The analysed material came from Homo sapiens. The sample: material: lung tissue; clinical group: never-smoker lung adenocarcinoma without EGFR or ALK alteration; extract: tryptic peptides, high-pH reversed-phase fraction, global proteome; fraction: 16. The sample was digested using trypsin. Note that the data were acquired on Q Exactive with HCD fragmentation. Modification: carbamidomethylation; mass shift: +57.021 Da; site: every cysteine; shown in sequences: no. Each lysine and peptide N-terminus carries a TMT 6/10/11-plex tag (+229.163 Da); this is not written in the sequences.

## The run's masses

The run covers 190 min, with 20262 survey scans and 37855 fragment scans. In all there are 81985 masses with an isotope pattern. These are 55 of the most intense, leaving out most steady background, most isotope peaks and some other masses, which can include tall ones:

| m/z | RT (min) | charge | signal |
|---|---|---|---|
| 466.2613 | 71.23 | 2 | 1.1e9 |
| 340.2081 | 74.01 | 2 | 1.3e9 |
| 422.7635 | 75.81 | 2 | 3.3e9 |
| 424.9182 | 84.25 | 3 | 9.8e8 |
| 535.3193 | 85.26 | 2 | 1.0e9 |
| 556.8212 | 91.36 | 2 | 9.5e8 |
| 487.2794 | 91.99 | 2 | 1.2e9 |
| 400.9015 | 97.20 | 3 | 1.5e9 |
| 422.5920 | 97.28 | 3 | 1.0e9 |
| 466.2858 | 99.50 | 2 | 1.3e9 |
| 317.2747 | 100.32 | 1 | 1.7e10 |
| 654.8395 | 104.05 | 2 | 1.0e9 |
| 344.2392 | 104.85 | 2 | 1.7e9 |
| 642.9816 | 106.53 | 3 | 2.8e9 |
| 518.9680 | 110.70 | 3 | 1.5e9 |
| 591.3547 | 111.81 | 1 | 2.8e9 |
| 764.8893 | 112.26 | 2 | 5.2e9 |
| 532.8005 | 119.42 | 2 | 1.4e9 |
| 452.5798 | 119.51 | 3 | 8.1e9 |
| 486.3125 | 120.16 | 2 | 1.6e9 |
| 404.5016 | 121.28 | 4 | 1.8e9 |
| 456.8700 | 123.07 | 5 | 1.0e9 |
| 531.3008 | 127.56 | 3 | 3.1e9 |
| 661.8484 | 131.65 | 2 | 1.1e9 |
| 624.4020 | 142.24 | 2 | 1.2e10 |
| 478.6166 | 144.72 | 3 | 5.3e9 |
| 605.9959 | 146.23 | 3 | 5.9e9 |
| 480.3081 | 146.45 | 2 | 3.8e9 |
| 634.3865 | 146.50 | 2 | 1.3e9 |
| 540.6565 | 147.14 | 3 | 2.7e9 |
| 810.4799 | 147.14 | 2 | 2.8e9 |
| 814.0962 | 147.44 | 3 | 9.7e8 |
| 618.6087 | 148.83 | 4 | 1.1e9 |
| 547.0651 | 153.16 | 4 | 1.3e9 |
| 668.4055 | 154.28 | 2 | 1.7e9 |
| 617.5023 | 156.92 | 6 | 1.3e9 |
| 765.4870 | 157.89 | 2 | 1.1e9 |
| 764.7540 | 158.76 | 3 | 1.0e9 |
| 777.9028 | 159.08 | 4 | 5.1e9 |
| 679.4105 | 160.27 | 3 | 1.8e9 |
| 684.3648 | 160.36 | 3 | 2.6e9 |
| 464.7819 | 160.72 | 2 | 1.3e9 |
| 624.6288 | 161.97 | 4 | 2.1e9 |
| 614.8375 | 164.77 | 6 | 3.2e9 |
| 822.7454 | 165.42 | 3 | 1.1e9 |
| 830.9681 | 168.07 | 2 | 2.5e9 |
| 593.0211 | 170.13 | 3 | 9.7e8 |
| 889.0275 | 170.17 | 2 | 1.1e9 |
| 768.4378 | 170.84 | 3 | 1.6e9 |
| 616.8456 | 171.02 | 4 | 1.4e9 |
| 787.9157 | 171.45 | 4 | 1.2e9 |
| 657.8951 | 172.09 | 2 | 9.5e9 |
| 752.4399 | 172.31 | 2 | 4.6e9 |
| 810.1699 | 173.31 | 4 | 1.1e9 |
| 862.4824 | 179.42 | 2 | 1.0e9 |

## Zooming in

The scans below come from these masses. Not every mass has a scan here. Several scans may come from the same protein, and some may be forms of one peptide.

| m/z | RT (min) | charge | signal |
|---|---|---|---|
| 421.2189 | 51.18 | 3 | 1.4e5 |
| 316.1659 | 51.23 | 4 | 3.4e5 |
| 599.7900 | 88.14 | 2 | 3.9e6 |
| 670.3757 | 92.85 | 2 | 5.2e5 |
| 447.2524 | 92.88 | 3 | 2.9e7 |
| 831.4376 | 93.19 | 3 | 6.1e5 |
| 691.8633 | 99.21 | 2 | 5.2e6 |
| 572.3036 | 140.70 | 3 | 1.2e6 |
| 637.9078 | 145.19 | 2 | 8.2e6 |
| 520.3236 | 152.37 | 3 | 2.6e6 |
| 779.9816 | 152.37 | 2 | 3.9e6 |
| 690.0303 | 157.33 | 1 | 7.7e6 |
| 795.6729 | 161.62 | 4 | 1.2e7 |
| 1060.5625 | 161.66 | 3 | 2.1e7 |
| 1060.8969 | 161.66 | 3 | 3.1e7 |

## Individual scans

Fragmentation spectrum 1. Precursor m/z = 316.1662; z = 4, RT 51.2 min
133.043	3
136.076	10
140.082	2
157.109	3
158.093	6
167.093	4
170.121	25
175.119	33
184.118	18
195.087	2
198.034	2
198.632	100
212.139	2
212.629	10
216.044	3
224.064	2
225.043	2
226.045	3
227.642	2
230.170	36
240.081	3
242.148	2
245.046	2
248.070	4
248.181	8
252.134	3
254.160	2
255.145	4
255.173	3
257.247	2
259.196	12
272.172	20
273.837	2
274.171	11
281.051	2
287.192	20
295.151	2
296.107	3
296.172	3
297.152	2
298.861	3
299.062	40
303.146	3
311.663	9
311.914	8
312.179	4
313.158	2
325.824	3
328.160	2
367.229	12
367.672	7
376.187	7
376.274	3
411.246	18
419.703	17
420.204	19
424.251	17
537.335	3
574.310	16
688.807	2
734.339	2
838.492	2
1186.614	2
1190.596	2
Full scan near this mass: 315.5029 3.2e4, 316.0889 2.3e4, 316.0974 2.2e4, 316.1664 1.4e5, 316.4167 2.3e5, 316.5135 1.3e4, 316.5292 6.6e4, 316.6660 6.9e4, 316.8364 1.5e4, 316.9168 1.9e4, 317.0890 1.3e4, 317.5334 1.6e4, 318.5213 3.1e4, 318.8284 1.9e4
Possible sequences:
1. GHSCYRPR, 99%
Protein: Small ribosomal subunit protein eS6 (RPS6, P62753)
Fragment assignments:
133.043	3	imm C(cam)
136.076	10	imm Y
140.082	2	none
157.109	3	y1-H2O
158.093	6	y1-NH3
167.093	4	none
170.121	25	none
175.119	33	y1
184.118	18	none
195.087	2	none
198.034	2	none
198.632	100	none
212.139	2	none
212.629	10	b2 2+
216.044	3	none
224.064	2	none
225.043	2	none
226.045	3	none
227.642	2	none
230.170	36	tag ion
240.081	3	none
242.148	2	none
245.046	2	none
248.070	4	none
248.181	8	none
252.134	3	none
254.160	2	y2-H2O
255.145	4	y2-NH3
255.173	3	none
257.247	2	none
259.196	12	a1
272.172	20	y2
273.837	2	none
274.171	11	none
281.051	2	none
287.192	20	b1
295.151	2	none
296.107	3	none
296.172	3	y4 2+
297.152	2	none
298.861	3	none
299.062	40	none
303.146	3	none
311.663	9	precursor-H2O 4+
311.914	8	precursor-H2O 4+ iso1
312.179	4	none
313.158	2	none
325.824	3	y7 3+
328.160	2	none
367.229	12	none
367.672	7	y5-NH3 2+
376.187	7	y5 2+
376.274	3	none
411.246	18	y3-NH3
419.703	17	y6 2+
420.204	19	none
424.251	17	b2
537.335	3	none
574.310	16	y4-NH3
688.807	2	none
734.339	2	y5-NH3
838.492	2	none
1186.614	2	none
1190.596	2	none

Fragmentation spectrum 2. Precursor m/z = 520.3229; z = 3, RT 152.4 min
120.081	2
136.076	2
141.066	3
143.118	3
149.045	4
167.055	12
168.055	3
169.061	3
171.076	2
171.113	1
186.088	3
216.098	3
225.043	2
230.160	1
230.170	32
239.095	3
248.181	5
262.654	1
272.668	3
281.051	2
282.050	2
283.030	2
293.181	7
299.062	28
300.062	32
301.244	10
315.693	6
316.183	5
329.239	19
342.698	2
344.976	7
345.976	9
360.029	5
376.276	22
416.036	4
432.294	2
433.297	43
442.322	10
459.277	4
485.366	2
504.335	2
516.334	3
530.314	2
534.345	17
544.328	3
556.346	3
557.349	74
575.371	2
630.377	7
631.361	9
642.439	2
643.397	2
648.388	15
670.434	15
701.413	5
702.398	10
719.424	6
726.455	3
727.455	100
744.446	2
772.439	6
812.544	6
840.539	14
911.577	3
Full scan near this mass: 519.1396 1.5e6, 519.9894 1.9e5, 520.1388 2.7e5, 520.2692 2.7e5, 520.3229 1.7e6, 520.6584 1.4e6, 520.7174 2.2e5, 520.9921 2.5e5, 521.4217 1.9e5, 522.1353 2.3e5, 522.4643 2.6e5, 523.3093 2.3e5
Possible sequences:
1. VIDIGIANTGK, 99%
Protein: Transducin beta-like protein 2 (TBL2, Q9Y4P3)
Fragment assignments:
120.081	2	none
136.076	2	none
141.066	3	none
143.118	3	int(IG-CO)
149.045	4	none
167.055	12	none
168.055	3	none
169.061	3	none
171.076	2	none
171.113	1	int(IG)
186.088	3	int(AN)
216.098	3	int(NT)
225.043	2	none
230.160	1	none
230.170	32	tag ion
239.095	3	none
248.181	5	none
262.654	1	none
272.668	3	none
281.051	2	none
282.050	2	none
283.030	2	none
293.181	7	none
299.062	28	none
300.062	32	none
301.244	10	a1
315.693	6	y4-H2O 2+
316.183	5	y4-NH3 2+
329.239	19	b1
342.698	2	none
344.976	7	none
345.976	9	none
360.029	5	none
376.276	22	y1
416.036	4	none
432.294	2	none
433.297	43	y2
442.322	10	b2
459.277	4	none
485.366	2	none
504.335	2	none
516.334	3	y3-H2O
530.314	2	none
534.345	17	y3
544.328	3	none
556.346	3	none
557.349	74	b3
575.371	2	none
630.377	7	y4-H2O
631.361	9	y4-NH3
642.439	2	a4
643.397	2	none
648.388	15	y4
670.434	15	b4
701.413	5	y5-H2O
702.398	10	y5-NH3
719.424	6	y5
726.455	3	none
727.455	100	b5
744.446	2	none
772.439	6	none
812.544	6	a6
840.539	14	b6
911.577	3	b7

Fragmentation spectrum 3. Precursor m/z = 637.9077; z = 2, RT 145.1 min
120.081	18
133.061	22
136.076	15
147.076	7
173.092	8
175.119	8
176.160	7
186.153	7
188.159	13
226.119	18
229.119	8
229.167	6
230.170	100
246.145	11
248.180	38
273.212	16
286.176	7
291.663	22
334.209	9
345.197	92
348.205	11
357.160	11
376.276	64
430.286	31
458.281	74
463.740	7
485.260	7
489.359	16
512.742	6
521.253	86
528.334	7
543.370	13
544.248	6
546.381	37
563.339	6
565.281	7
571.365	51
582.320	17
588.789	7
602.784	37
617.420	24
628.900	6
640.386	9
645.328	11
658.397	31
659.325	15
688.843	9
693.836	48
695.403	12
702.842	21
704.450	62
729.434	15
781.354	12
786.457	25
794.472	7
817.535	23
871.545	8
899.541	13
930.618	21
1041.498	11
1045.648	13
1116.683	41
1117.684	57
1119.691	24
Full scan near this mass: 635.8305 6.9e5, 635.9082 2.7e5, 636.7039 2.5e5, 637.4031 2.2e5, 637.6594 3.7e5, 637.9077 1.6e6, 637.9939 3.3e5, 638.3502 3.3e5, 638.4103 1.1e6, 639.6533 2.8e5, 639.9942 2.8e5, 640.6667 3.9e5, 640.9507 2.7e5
Possible sequences:
1. DLISAGLK, 99%
Protein: Alpha-hemoglobin-stabilizing protein (AHSP, Q9NZD4)
Fragment assignments:
120.081	18	none
133.061	22	none
136.076	15	none
147.076	7	none
173.092	8	none
175.119	8	none
176.160	7	none
186.153	7	none
188.159	13	none
226.119	18	none
229.119	8	none
229.167	6	none
230.170	100	tag ion
246.145	11	none
248.180	38	none
273.212	16	none
286.176	7	none
291.663	22	none
334.209	9	none
345.197	92	b1
348.205	11	none
357.160	11	none
376.276	64	y1
430.286	31	a2
458.281	74	b2
463.740	7	none
485.260	7	none
489.359	16	y2
512.742	6	none
521.253	86	none
528.334	7	none
543.370	13	a3
544.248	6	none
546.381	37	y3
563.339	6	none
565.281	7	none
571.365	51	b3
582.320	17	none
588.789	7	none
602.784	37	none
617.420	24	y4
628.900	6	precursor-H2O 2+
640.386	9	b4-H2O
645.328	11	none
658.397	31	b4
659.325	15	none
688.843	9	none
693.836	48	none
695.403	12	none
702.842	21	none
704.450	62	y5
729.434	15	b5
781.354	12	none
786.457	25	b6
794.472	7	none
817.535	23	y6
871.545	8	a7
899.541	13	b7
930.618	21	y7
1041.498	11	none
1045.648	13	none
1116.683	41	none
1117.684	57	none
1119.691	24	none

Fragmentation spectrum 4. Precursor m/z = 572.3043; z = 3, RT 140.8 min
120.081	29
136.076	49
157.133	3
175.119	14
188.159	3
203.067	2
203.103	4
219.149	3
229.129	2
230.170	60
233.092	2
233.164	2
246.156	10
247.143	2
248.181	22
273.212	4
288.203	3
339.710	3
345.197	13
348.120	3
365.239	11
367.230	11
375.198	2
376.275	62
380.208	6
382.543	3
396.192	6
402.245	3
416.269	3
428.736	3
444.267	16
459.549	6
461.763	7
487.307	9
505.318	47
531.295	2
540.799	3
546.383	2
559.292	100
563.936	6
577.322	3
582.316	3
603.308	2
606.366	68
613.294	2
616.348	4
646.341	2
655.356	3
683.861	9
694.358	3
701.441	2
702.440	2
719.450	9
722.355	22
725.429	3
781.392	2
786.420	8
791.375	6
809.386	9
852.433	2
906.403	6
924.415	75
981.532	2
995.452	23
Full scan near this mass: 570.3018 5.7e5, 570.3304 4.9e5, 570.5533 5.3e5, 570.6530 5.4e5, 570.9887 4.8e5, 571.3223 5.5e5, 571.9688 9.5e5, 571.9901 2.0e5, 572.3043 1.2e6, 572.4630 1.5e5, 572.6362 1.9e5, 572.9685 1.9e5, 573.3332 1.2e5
Possible sequences:
1. DVDYSDALTEK as its M+1 isotope, 99%
Protein: SWI/SNF-related matrix-associated actin-dependent regulator of chromatin subfamily A member 2 (SMARCA2, P51531)
Fragment assignments:
120.081	29	none
136.076	49	imm Y
157.133	3	none
175.119	14	none
188.159	3	none
203.067	2	int(SD)
203.103	4	none
219.149	3	none
229.129	2	none
230.170	60	tag ion
233.092	2	none
233.164	2	none
246.156	10	none
247.143	2	none
248.181	22	none
273.212	4	none
288.203	3	none
339.710	3	none
345.197	13	b1
348.120	3	none
365.239	11	none
367.230	11	none
375.198	2	none
376.275	62	y1
380.208	6	none
382.543	3	none
396.192	6	none
402.245	3	none
416.269	3	a2
428.736	3	none
444.267	16	b2
459.549	6	none
461.763	7	none
487.307	9	y2-H2O
505.318	47	y2
531.295	2	a3
540.799	3	none
546.383	2	none
559.292	100	b3
563.936	6	none
577.322	3	none
582.316	3	none
603.308	2	none
606.366	68	y3
613.294	2	none
616.348	4	none
646.341	2	none
655.356	3	none
683.861	9	none
694.358	3	a4
701.441	2	y4-H2O
702.440	2	y4-H2O iso1
719.450	9	y4
722.355	22	b4
725.429	3	none
781.392	2	a5
786.420	8	none
791.375	6	b5-H2O
809.386	9	b5
852.433	2	none
906.403	6	b6-H2O
924.415	75	b6
981.532	2	none
995.452	23	b7

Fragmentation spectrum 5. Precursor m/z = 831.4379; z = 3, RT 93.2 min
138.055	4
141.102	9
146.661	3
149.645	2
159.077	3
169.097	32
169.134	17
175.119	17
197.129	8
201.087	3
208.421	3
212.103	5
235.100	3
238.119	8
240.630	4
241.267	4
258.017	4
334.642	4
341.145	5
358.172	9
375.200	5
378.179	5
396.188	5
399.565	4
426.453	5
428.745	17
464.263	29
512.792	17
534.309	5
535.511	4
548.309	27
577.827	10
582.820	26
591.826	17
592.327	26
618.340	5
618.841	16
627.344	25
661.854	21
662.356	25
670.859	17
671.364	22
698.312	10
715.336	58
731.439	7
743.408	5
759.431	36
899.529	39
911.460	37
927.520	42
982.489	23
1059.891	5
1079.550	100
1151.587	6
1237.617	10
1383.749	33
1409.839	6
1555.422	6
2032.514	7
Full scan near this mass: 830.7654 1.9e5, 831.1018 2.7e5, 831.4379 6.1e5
Possible sequences:
1. RSSGAAPAPASASAPAPVPGGEAER as its M+2 isotope, 99%
Protein: Spastin (SPAST, Q9UBP0)
Fragment assignments:
138.055	4	none
141.102	9	int(AP-CO)
146.661	3	none
149.645	2	none
159.077	3	int(AS)
169.097	32	int(AP)
169.134	17	int(PV-CO)
175.119	17	y1
197.129	8	int(PV)
201.087	3	int(EA)
208.421	3	none
212.103	5	int(PGG)
235.100	3	none
238.119	8	none
240.630	4	none
241.267	4	none
258.017	4	none
334.642	4	none
341.145	5	int(PGGE)
358.172	9	y7 2+
375.200	5	y3
378.179	5	none
396.188	5	none
399.565	4	none
426.453	5	none
428.745	17	b7 2+
464.263	29	b8 2+
512.792	17	b9 2+
534.309	5	none
535.511	4	none
548.309	27	b10 2+
577.827	10	none
582.820	26	b11-H2O 2+
591.826	17	b11 2+
592.327	26	b11 2+ iso1
618.340	5	b12-H2O 2+
618.841	16	b12-H2O 2+ iso1
627.344	25	b12 2+
661.854	21	b13-H2O 2+
662.356	25	b13-H2O 2+ iso1
670.859	17	b13 2+
671.364	22	b5-NH3
698.312	10	y7-NH3
715.336	58	y7
731.439	7	a6
743.408	5	none
759.431	36	b6
899.529	39	a8
911.460	37	y9
927.520	42	b8
982.489	23	y10
1059.891	5	none
1079.550	100	y11
1151.587	6	none
1237.617	10	y13
1383.749	33	none
1409.839	6	none
1555.422	6	none
2032.514	7	none

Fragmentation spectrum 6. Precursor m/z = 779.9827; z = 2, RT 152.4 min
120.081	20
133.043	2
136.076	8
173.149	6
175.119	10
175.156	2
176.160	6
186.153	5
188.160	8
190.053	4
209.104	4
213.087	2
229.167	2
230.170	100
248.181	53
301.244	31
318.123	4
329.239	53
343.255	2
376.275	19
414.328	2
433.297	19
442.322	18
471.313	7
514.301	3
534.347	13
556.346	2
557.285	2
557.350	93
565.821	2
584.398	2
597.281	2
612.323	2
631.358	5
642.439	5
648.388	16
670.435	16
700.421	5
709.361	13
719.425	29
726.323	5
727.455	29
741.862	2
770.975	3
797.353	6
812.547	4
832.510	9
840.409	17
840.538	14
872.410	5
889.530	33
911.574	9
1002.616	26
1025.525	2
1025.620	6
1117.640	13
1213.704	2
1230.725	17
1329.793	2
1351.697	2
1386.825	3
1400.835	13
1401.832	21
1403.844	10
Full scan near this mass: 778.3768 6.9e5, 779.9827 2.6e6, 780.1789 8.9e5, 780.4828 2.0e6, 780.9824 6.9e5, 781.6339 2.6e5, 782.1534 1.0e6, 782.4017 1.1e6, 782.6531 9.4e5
Same neutral mass as scan 2, in a different charge state and at about the same time. Recurring here: that scan's b5, b6, b7, y1, y2, y3, y4 and y5.
Possible sequences:
1. VIDIGIANTGK, 99%
Protein: Transducin beta-like protein 2 (TBL2, Q9Y4P3)
Fragment assignments:
120.081	20	none
133.043	2	none
136.076	8	none
173.149	6	none
175.119	10	none
175.156	2	none
176.160	6	none
186.153	5	none
188.160	8	none
190.053	4	none
209.104	4	none
213.087	2	none
229.167	2	none
230.170	100	tag ion
248.181	53	none
301.244	31	a1
318.123	4	none
329.239	53	b1
343.255	2	none
376.275	19	y1
414.328	2	a2
433.297	19	y2
442.322	18	b2
471.313	7	none
514.301	3	none
534.347	13	y3
556.346	2	none
557.285	2	none
557.350	93	b3
565.821	2	none
584.398	2	none
597.281	2	none
612.323	2	none
631.358	5	y4-NH3
642.439	5	a4
648.388	16	y4
670.435	16	b4
700.421	5	none
709.361	13	none
719.425	29	y5
726.323	5	none
727.455	29	b5
741.862	2	none
770.975	3	precursor-H2O 2+
797.353	6	none
812.547	4	a6
832.510	9	y6
840.409	17	none
840.538	14	b6
872.410	5	none
889.530	33	y7
911.574	9	b7
1002.616	26	y8
1025.525	2	none
1025.620	6	b8
1117.640	13	y9
1213.704	2	y10-NH3
1230.725	17	y10
1329.793	2	none
1351.697	2	none
1386.825	3	none
1400.835	13	none
1401.832	21	none
1403.844	10	none

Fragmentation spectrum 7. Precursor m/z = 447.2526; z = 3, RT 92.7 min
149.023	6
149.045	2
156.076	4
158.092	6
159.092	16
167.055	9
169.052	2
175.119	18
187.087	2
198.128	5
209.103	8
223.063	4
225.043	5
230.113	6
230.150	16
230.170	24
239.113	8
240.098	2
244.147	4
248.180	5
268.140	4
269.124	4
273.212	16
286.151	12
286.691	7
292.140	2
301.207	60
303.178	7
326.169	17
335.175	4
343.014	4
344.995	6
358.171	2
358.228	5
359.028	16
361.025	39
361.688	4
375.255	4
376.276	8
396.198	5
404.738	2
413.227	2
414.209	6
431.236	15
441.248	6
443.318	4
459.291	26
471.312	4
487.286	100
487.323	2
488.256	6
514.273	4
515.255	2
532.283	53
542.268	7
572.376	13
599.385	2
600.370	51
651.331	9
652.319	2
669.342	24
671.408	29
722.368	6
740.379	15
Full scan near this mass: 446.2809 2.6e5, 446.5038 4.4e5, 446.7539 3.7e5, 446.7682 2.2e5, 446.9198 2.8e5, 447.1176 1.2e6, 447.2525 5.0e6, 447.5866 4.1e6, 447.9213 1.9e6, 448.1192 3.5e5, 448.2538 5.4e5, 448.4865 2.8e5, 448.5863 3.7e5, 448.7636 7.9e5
Possible sequences:
1. AWIAHTQQR, 99%
Protein: Reticulocalbin-3 (RCN3, Q96D15)
Fragment assignments:
149.023	6	none
149.045	2	none
156.076	4	none
158.092	6	y1-NH3
159.092	16	imm W
167.055	9	none
169.052	2	none
175.119	18	y1
187.087	2	none
198.128	5	none
209.103	8	int(AH)
223.063	4	none
225.043	5	none
230.113	6	int(TQ)
230.150	16	none
230.170	24	tag ion
239.113	8	int(HT)
240.098	2	none
244.147	4	none
248.180	5	none
268.140	4	none
269.124	4	none
273.212	16	a1
286.151	12	y2-NH3
286.691	7	none
292.140	2	none
301.207	60	b1
303.178	7	y2
326.169	17	y5-H2O 2+
335.175	4	y5 2+
343.014	4	none
344.995	6	none
358.171	2	int(TQQ)
358.228	5	none
359.028	16	none
361.025	39	none
361.688	4	y6-H2O 2+
375.255	4	none
376.276	8	none
396.198	5	none
404.738	2	b5 2+
413.227	2	y3-H2O
414.209	6	y3-NH3
431.236	15	y3
441.248	6	precursor-H2O 3+
443.318	4	none
459.291	26	a2
471.312	4	none
487.286	100	b2
487.323	2	none
488.256	6	none
514.273	4	y4-H2O
515.255	2	y4-NH3
532.283	53	y4
542.268	7	none
572.376	13	a3
599.385	2	none
600.370	51	b3
651.331	9	y5-H2O
652.319	2	y5-NH3
669.342	24	y5
671.408	29	b4
722.368	6	y6-H2O
740.379	15	y6

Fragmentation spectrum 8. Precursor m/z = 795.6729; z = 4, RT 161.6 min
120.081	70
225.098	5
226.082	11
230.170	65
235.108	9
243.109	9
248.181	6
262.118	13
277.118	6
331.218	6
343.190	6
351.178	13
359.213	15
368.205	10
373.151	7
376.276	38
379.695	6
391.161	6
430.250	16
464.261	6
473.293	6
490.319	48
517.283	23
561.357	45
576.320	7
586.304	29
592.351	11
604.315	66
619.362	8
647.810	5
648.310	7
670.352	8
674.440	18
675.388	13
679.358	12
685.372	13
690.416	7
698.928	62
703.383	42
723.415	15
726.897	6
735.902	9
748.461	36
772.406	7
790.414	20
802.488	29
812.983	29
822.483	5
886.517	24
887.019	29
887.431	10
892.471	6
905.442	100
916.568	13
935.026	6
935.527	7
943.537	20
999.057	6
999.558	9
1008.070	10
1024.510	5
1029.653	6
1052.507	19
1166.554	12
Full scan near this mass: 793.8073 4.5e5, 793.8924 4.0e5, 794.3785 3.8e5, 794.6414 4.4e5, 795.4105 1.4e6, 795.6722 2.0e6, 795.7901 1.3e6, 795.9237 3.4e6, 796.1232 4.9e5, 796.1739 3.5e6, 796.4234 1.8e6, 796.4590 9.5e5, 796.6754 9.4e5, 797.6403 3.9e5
Possible sequences:
1. EASSVSDFNQNFEVPNRIIEIANK, 99%
Protein: Myeloid cell nuclear differentiation antigen (MNDA, P41218)
Fragment assignments:
120.081	70	imm F
225.098	5	none
226.082	11	none
230.170	65	tag ion
235.108	9	none
243.109	9	int(NQ)
248.181	6	none
262.118	13	int(FN)
277.118	6	int(FE)
331.218	6	a1
343.190	6	none
351.178	13	none
359.213	15	b1
368.205	10	int(PNR)
373.151	7	int(NFE-H2O)
376.276	38	y1
379.695	6	none
391.161	6	int(NFE)
430.250	16	b2
464.261	6	none
473.293	6	y2-NH3
490.319	48	y2
517.283	23	b3
561.357	45	y3
576.320	7	a4
586.304	29	b4-H2O
592.351	11	none
604.315	66	b4
619.362	8	none
647.810	5	none
648.310	7	none
670.352	8	none
674.440	18	y4
675.388	13	a5
679.358	12	none
685.372	13	b5-H2O
690.416	7	y10-NH3 2+
698.928	62	y10 2+
703.383	42	b5
723.415	15	int(PNRIIE)
726.897	6	none
735.902	9	none
748.461	36	y11 2+
772.406	7	b6-H2O
790.414	20	b6
802.488	29	none
812.983	29	y12 2+
822.483	5	none
886.517	24	y13 2+
887.019	29	y13 2+ iso1
887.431	10	b7-H2O
892.471	6	none
905.442	100	b7
916.568	13	y6
935.026	6	y14-NH3 2+
935.527	7	y14-NH3 2+ iso1
943.537	20	y14 2+
999.057	6	y15-NH3 2+
999.558	9	y15-NH3 2+ iso1
1008.070	10	none
1024.510	5	a8
1029.653	6	y7
1052.507	19	b8
1166.554	12	b9

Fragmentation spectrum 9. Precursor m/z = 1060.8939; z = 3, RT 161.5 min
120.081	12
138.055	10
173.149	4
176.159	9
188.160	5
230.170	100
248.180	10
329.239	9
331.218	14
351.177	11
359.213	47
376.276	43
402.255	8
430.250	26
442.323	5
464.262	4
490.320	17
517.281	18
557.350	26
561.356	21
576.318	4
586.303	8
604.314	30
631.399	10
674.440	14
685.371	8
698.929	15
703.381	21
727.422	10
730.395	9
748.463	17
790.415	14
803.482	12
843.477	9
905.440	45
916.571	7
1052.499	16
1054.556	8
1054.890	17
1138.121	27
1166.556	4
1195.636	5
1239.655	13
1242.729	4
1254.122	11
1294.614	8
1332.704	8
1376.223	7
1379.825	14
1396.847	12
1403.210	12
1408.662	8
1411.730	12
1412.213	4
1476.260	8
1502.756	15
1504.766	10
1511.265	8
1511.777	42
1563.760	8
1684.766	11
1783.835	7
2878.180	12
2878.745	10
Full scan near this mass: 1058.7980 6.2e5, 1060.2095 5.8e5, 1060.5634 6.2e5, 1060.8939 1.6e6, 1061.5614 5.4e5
Possible sequences:
1. EASSVSDFNQNFEVPNRIIEIANK as its M+1 isotope, 98%
Protein: Myeloid cell nuclear differentiation antigen (MNDA, P41218)
Fragment assignments:
120.081	12	imm F
138.055	10	none
173.149	4	none
176.159	9	none
188.160	5	none
230.170	100	tag ion
248.180	10	none
329.239	9	none
331.218	14	a1
351.177	11	none
359.213	47	b1
376.276	43	y1
402.255	8	a2
430.250	26	b2
442.323	5	none
464.262	4	none
490.320	17	y2
517.281	18	b3
557.350	26	none
561.356	21	y3
576.318	4	a4
586.303	8	b4-H2O
604.314	30	b4
631.399	10	none
674.440	14	y4
685.371	8	b5-H2O
698.929	15	y10 2+
703.381	21	b5
727.422	10	none
730.395	9	none
748.463	17	y11 2+
790.415	14	b6
803.482	12	y5
843.477	9	none
905.440	45	b7
916.571	7	y6
1052.499	16	none
1054.556	8	precursor-H2O 3+
1054.890	17	precursor-NH3 3+
1138.121	27	y17 2+
1166.556	4	b9
1195.636	5	y18 2+
1239.655	13	none
1242.729	4	none
1254.122	11	none
1294.614	8	b10
1332.704	8	none
1376.223	7	none
1379.825	14	y10-NH3
1396.847	12	y10
1403.210	12	none
1408.662	8	b11
1411.730	12	none
1412.213	4	none
1476.260	8	none
1502.756	15	none
1504.766	10	none
1511.265	8	none
1511.777	42	none
1563.760	8	none
1684.766	11	b13
1783.835	7	b14
2878.180	12	none
2878.745	10	none

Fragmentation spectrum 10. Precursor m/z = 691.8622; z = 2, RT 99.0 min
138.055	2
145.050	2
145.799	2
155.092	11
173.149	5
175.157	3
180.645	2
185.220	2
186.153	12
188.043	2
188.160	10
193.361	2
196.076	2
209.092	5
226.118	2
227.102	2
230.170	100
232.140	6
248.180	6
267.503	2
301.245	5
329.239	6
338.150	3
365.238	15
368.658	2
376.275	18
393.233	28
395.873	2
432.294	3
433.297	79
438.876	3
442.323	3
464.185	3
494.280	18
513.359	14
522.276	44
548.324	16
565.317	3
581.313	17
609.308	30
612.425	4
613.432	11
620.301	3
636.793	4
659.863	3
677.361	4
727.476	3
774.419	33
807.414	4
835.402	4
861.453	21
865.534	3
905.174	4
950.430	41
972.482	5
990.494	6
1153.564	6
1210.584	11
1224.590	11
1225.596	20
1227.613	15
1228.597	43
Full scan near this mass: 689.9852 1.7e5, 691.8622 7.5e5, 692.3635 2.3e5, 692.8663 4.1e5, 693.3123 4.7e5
Possible sequences:
1. YESPEN(deam)GK, 99%
Protein: Myeloid cell nuclear differentiation antigen (MNDA, P41218)
Fragment assignments:
138.055	2	none
145.050	2	none
145.799	2	none
155.092	11	none
173.149	5	none
175.157	3	none
180.645	2	none
185.220	2	none
186.153	12	none
188.043	2	none
188.160	10	none
193.361	2	none
196.076	2	none
209.092	5	int(PE-H2O)
226.118	2	none
227.102	2	int(PE)
230.170	100	tag ion
232.140	6	none
248.180	6	none
267.503	2	none
301.245	5	none
329.239	6	none
338.150	3	none
365.238	15	a1
368.658	2	none
376.275	18	y1
393.233	28	b1
395.873	2	none
432.294	3	none
433.297	79	y2
438.876	3	none
442.323	3	none
464.185	3	none
494.280	18	a2
513.359	14	none
522.276	44	b2
548.324	16	y3
565.317	3	none
581.313	17	a3
609.308	30	b3
612.425	4	none
613.432	11	none
620.301	3	none
636.793	4	none
659.863	3	none
677.361	4	y4
727.476	3	none
774.419	33	y5
807.414	4	a5
835.402	4	b5
861.453	21	y6
865.534	3	none
905.174	4	none
950.430	41	b6
972.482	5	y7-H2O
990.494	6	y7
1153.564	6	none
1210.584	11	none
1224.590	11	none
1225.596	20	none
1227.613	15	none
1228.597	43	none

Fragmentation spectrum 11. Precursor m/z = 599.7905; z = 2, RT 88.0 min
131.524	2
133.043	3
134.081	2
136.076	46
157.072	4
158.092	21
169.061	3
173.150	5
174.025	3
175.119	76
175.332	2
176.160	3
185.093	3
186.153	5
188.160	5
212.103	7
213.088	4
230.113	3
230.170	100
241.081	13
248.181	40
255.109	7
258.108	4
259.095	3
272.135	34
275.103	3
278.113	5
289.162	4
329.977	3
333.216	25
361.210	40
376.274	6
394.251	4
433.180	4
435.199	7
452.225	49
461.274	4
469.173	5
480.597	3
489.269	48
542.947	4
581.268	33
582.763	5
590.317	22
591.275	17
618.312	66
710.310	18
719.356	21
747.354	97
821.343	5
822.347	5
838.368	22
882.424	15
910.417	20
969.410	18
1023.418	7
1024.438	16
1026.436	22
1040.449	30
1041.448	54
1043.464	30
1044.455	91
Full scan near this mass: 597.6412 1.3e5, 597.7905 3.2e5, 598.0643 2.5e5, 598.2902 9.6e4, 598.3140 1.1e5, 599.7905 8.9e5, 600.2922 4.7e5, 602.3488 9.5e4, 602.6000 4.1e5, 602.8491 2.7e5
Possible sequences:
1. MQEEYNR, 99%
Protein: Myeloid cell nuclear differentiation antigen (MNDA, P41218)
Fragment assignments:
131.524	2	none
133.043	3	none
134.081	2	none
136.076	46	imm Y
157.072	4	none
158.092	21	y1-NH3
169.061	3	none
173.150	5	none
174.025	3	none
175.119	76	y1
175.332	2	none
176.160	3	none
185.093	3	none
186.153	5	none
188.160	5	none
212.103	7	none
213.088	4	none
230.113	3	int(QE-CO)
230.170	100	tag ion
241.081	13	int(EE-H2O)
248.181	40	none
255.109	7	none
258.108	4	int(QE)
259.095	3	int(EE)
272.135	34	y2-NH3
275.103	3	none
278.113	5	int(YN)
289.162	4	y2
329.977	3	none
333.216	25	a1
361.210	40	b1
376.274	6	none
394.251	4	none
433.180	4	none
435.199	7	y3-NH3
452.225	49	y3
461.274	4	a2
469.173	5	none
480.597	3	none
489.269	48	b2
542.947	4	none
581.268	33	y4
582.763	5	none
590.317	22	a3
591.275	17	precursor-NH3 2+
618.312	66	b3
710.310	18	y5
719.356	21	a4
747.354	97	b4
821.343	5	y6-NH3
822.347	5	y6-NH3 iso1
838.368	22	y6
882.424	15	a5
910.417	20	b5
969.410	18	none
1023.418	7	none
1024.438	16	none
1026.436	22	none
1040.449	30	none
1041.448	54	none
1043.464	30	none
1044.455	91	none

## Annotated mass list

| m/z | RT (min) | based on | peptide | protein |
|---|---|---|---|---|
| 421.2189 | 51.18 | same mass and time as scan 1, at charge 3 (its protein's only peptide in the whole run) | GHSCYRPR | RPS6 (rests on one peptide) |
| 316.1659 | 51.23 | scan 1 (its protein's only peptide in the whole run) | GHSCYRPR | RPS6 (rests on one peptide) |
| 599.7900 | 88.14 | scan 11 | MQEEYNR | MNDA |
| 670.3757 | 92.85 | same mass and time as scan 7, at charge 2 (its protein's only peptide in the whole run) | AWIAHTQQR | RCN3 (rests on one peptide) |
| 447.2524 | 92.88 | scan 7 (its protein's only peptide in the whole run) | AWIAHTQQR | RCN3 (rests on one peptide) |
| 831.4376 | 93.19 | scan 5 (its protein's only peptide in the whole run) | RSSGAAPAPASASAPAPVPGGEAER as its M+2 isotope | SPAST (rests on one peptide) |
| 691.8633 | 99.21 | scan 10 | YESPEN(deam)GK | MNDA |
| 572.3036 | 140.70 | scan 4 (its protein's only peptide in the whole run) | DVDYSDALTEK as its M+1 isotope | SMARCA2 (rests on one peptide) |
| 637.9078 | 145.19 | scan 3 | DLISAGLK | AHSP |
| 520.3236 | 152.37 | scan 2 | VIDIGIANTGK | TBL2 |
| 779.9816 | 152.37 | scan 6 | VIDIGIANTGK | TBL2 |
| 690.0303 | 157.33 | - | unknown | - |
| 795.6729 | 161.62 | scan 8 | EASSVSDFNQNFEVPNRIIEIANK | MNDA |
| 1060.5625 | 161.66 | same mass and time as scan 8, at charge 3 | EASSVSDFNQNFEVPNRIIEIANK | MNDA |
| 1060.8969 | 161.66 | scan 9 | EASSVSDFNQNFEVPNRIIEIANK as its M+1 isotope | MNDA |

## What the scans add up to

- Scans 8, 9, 10 and 11: 3 peptides of Myeloid cell nuclear differentiation antigen (MNDA, P41218). These scans cover residues 39-45, 225-232 and 282-305 of its 407 residues.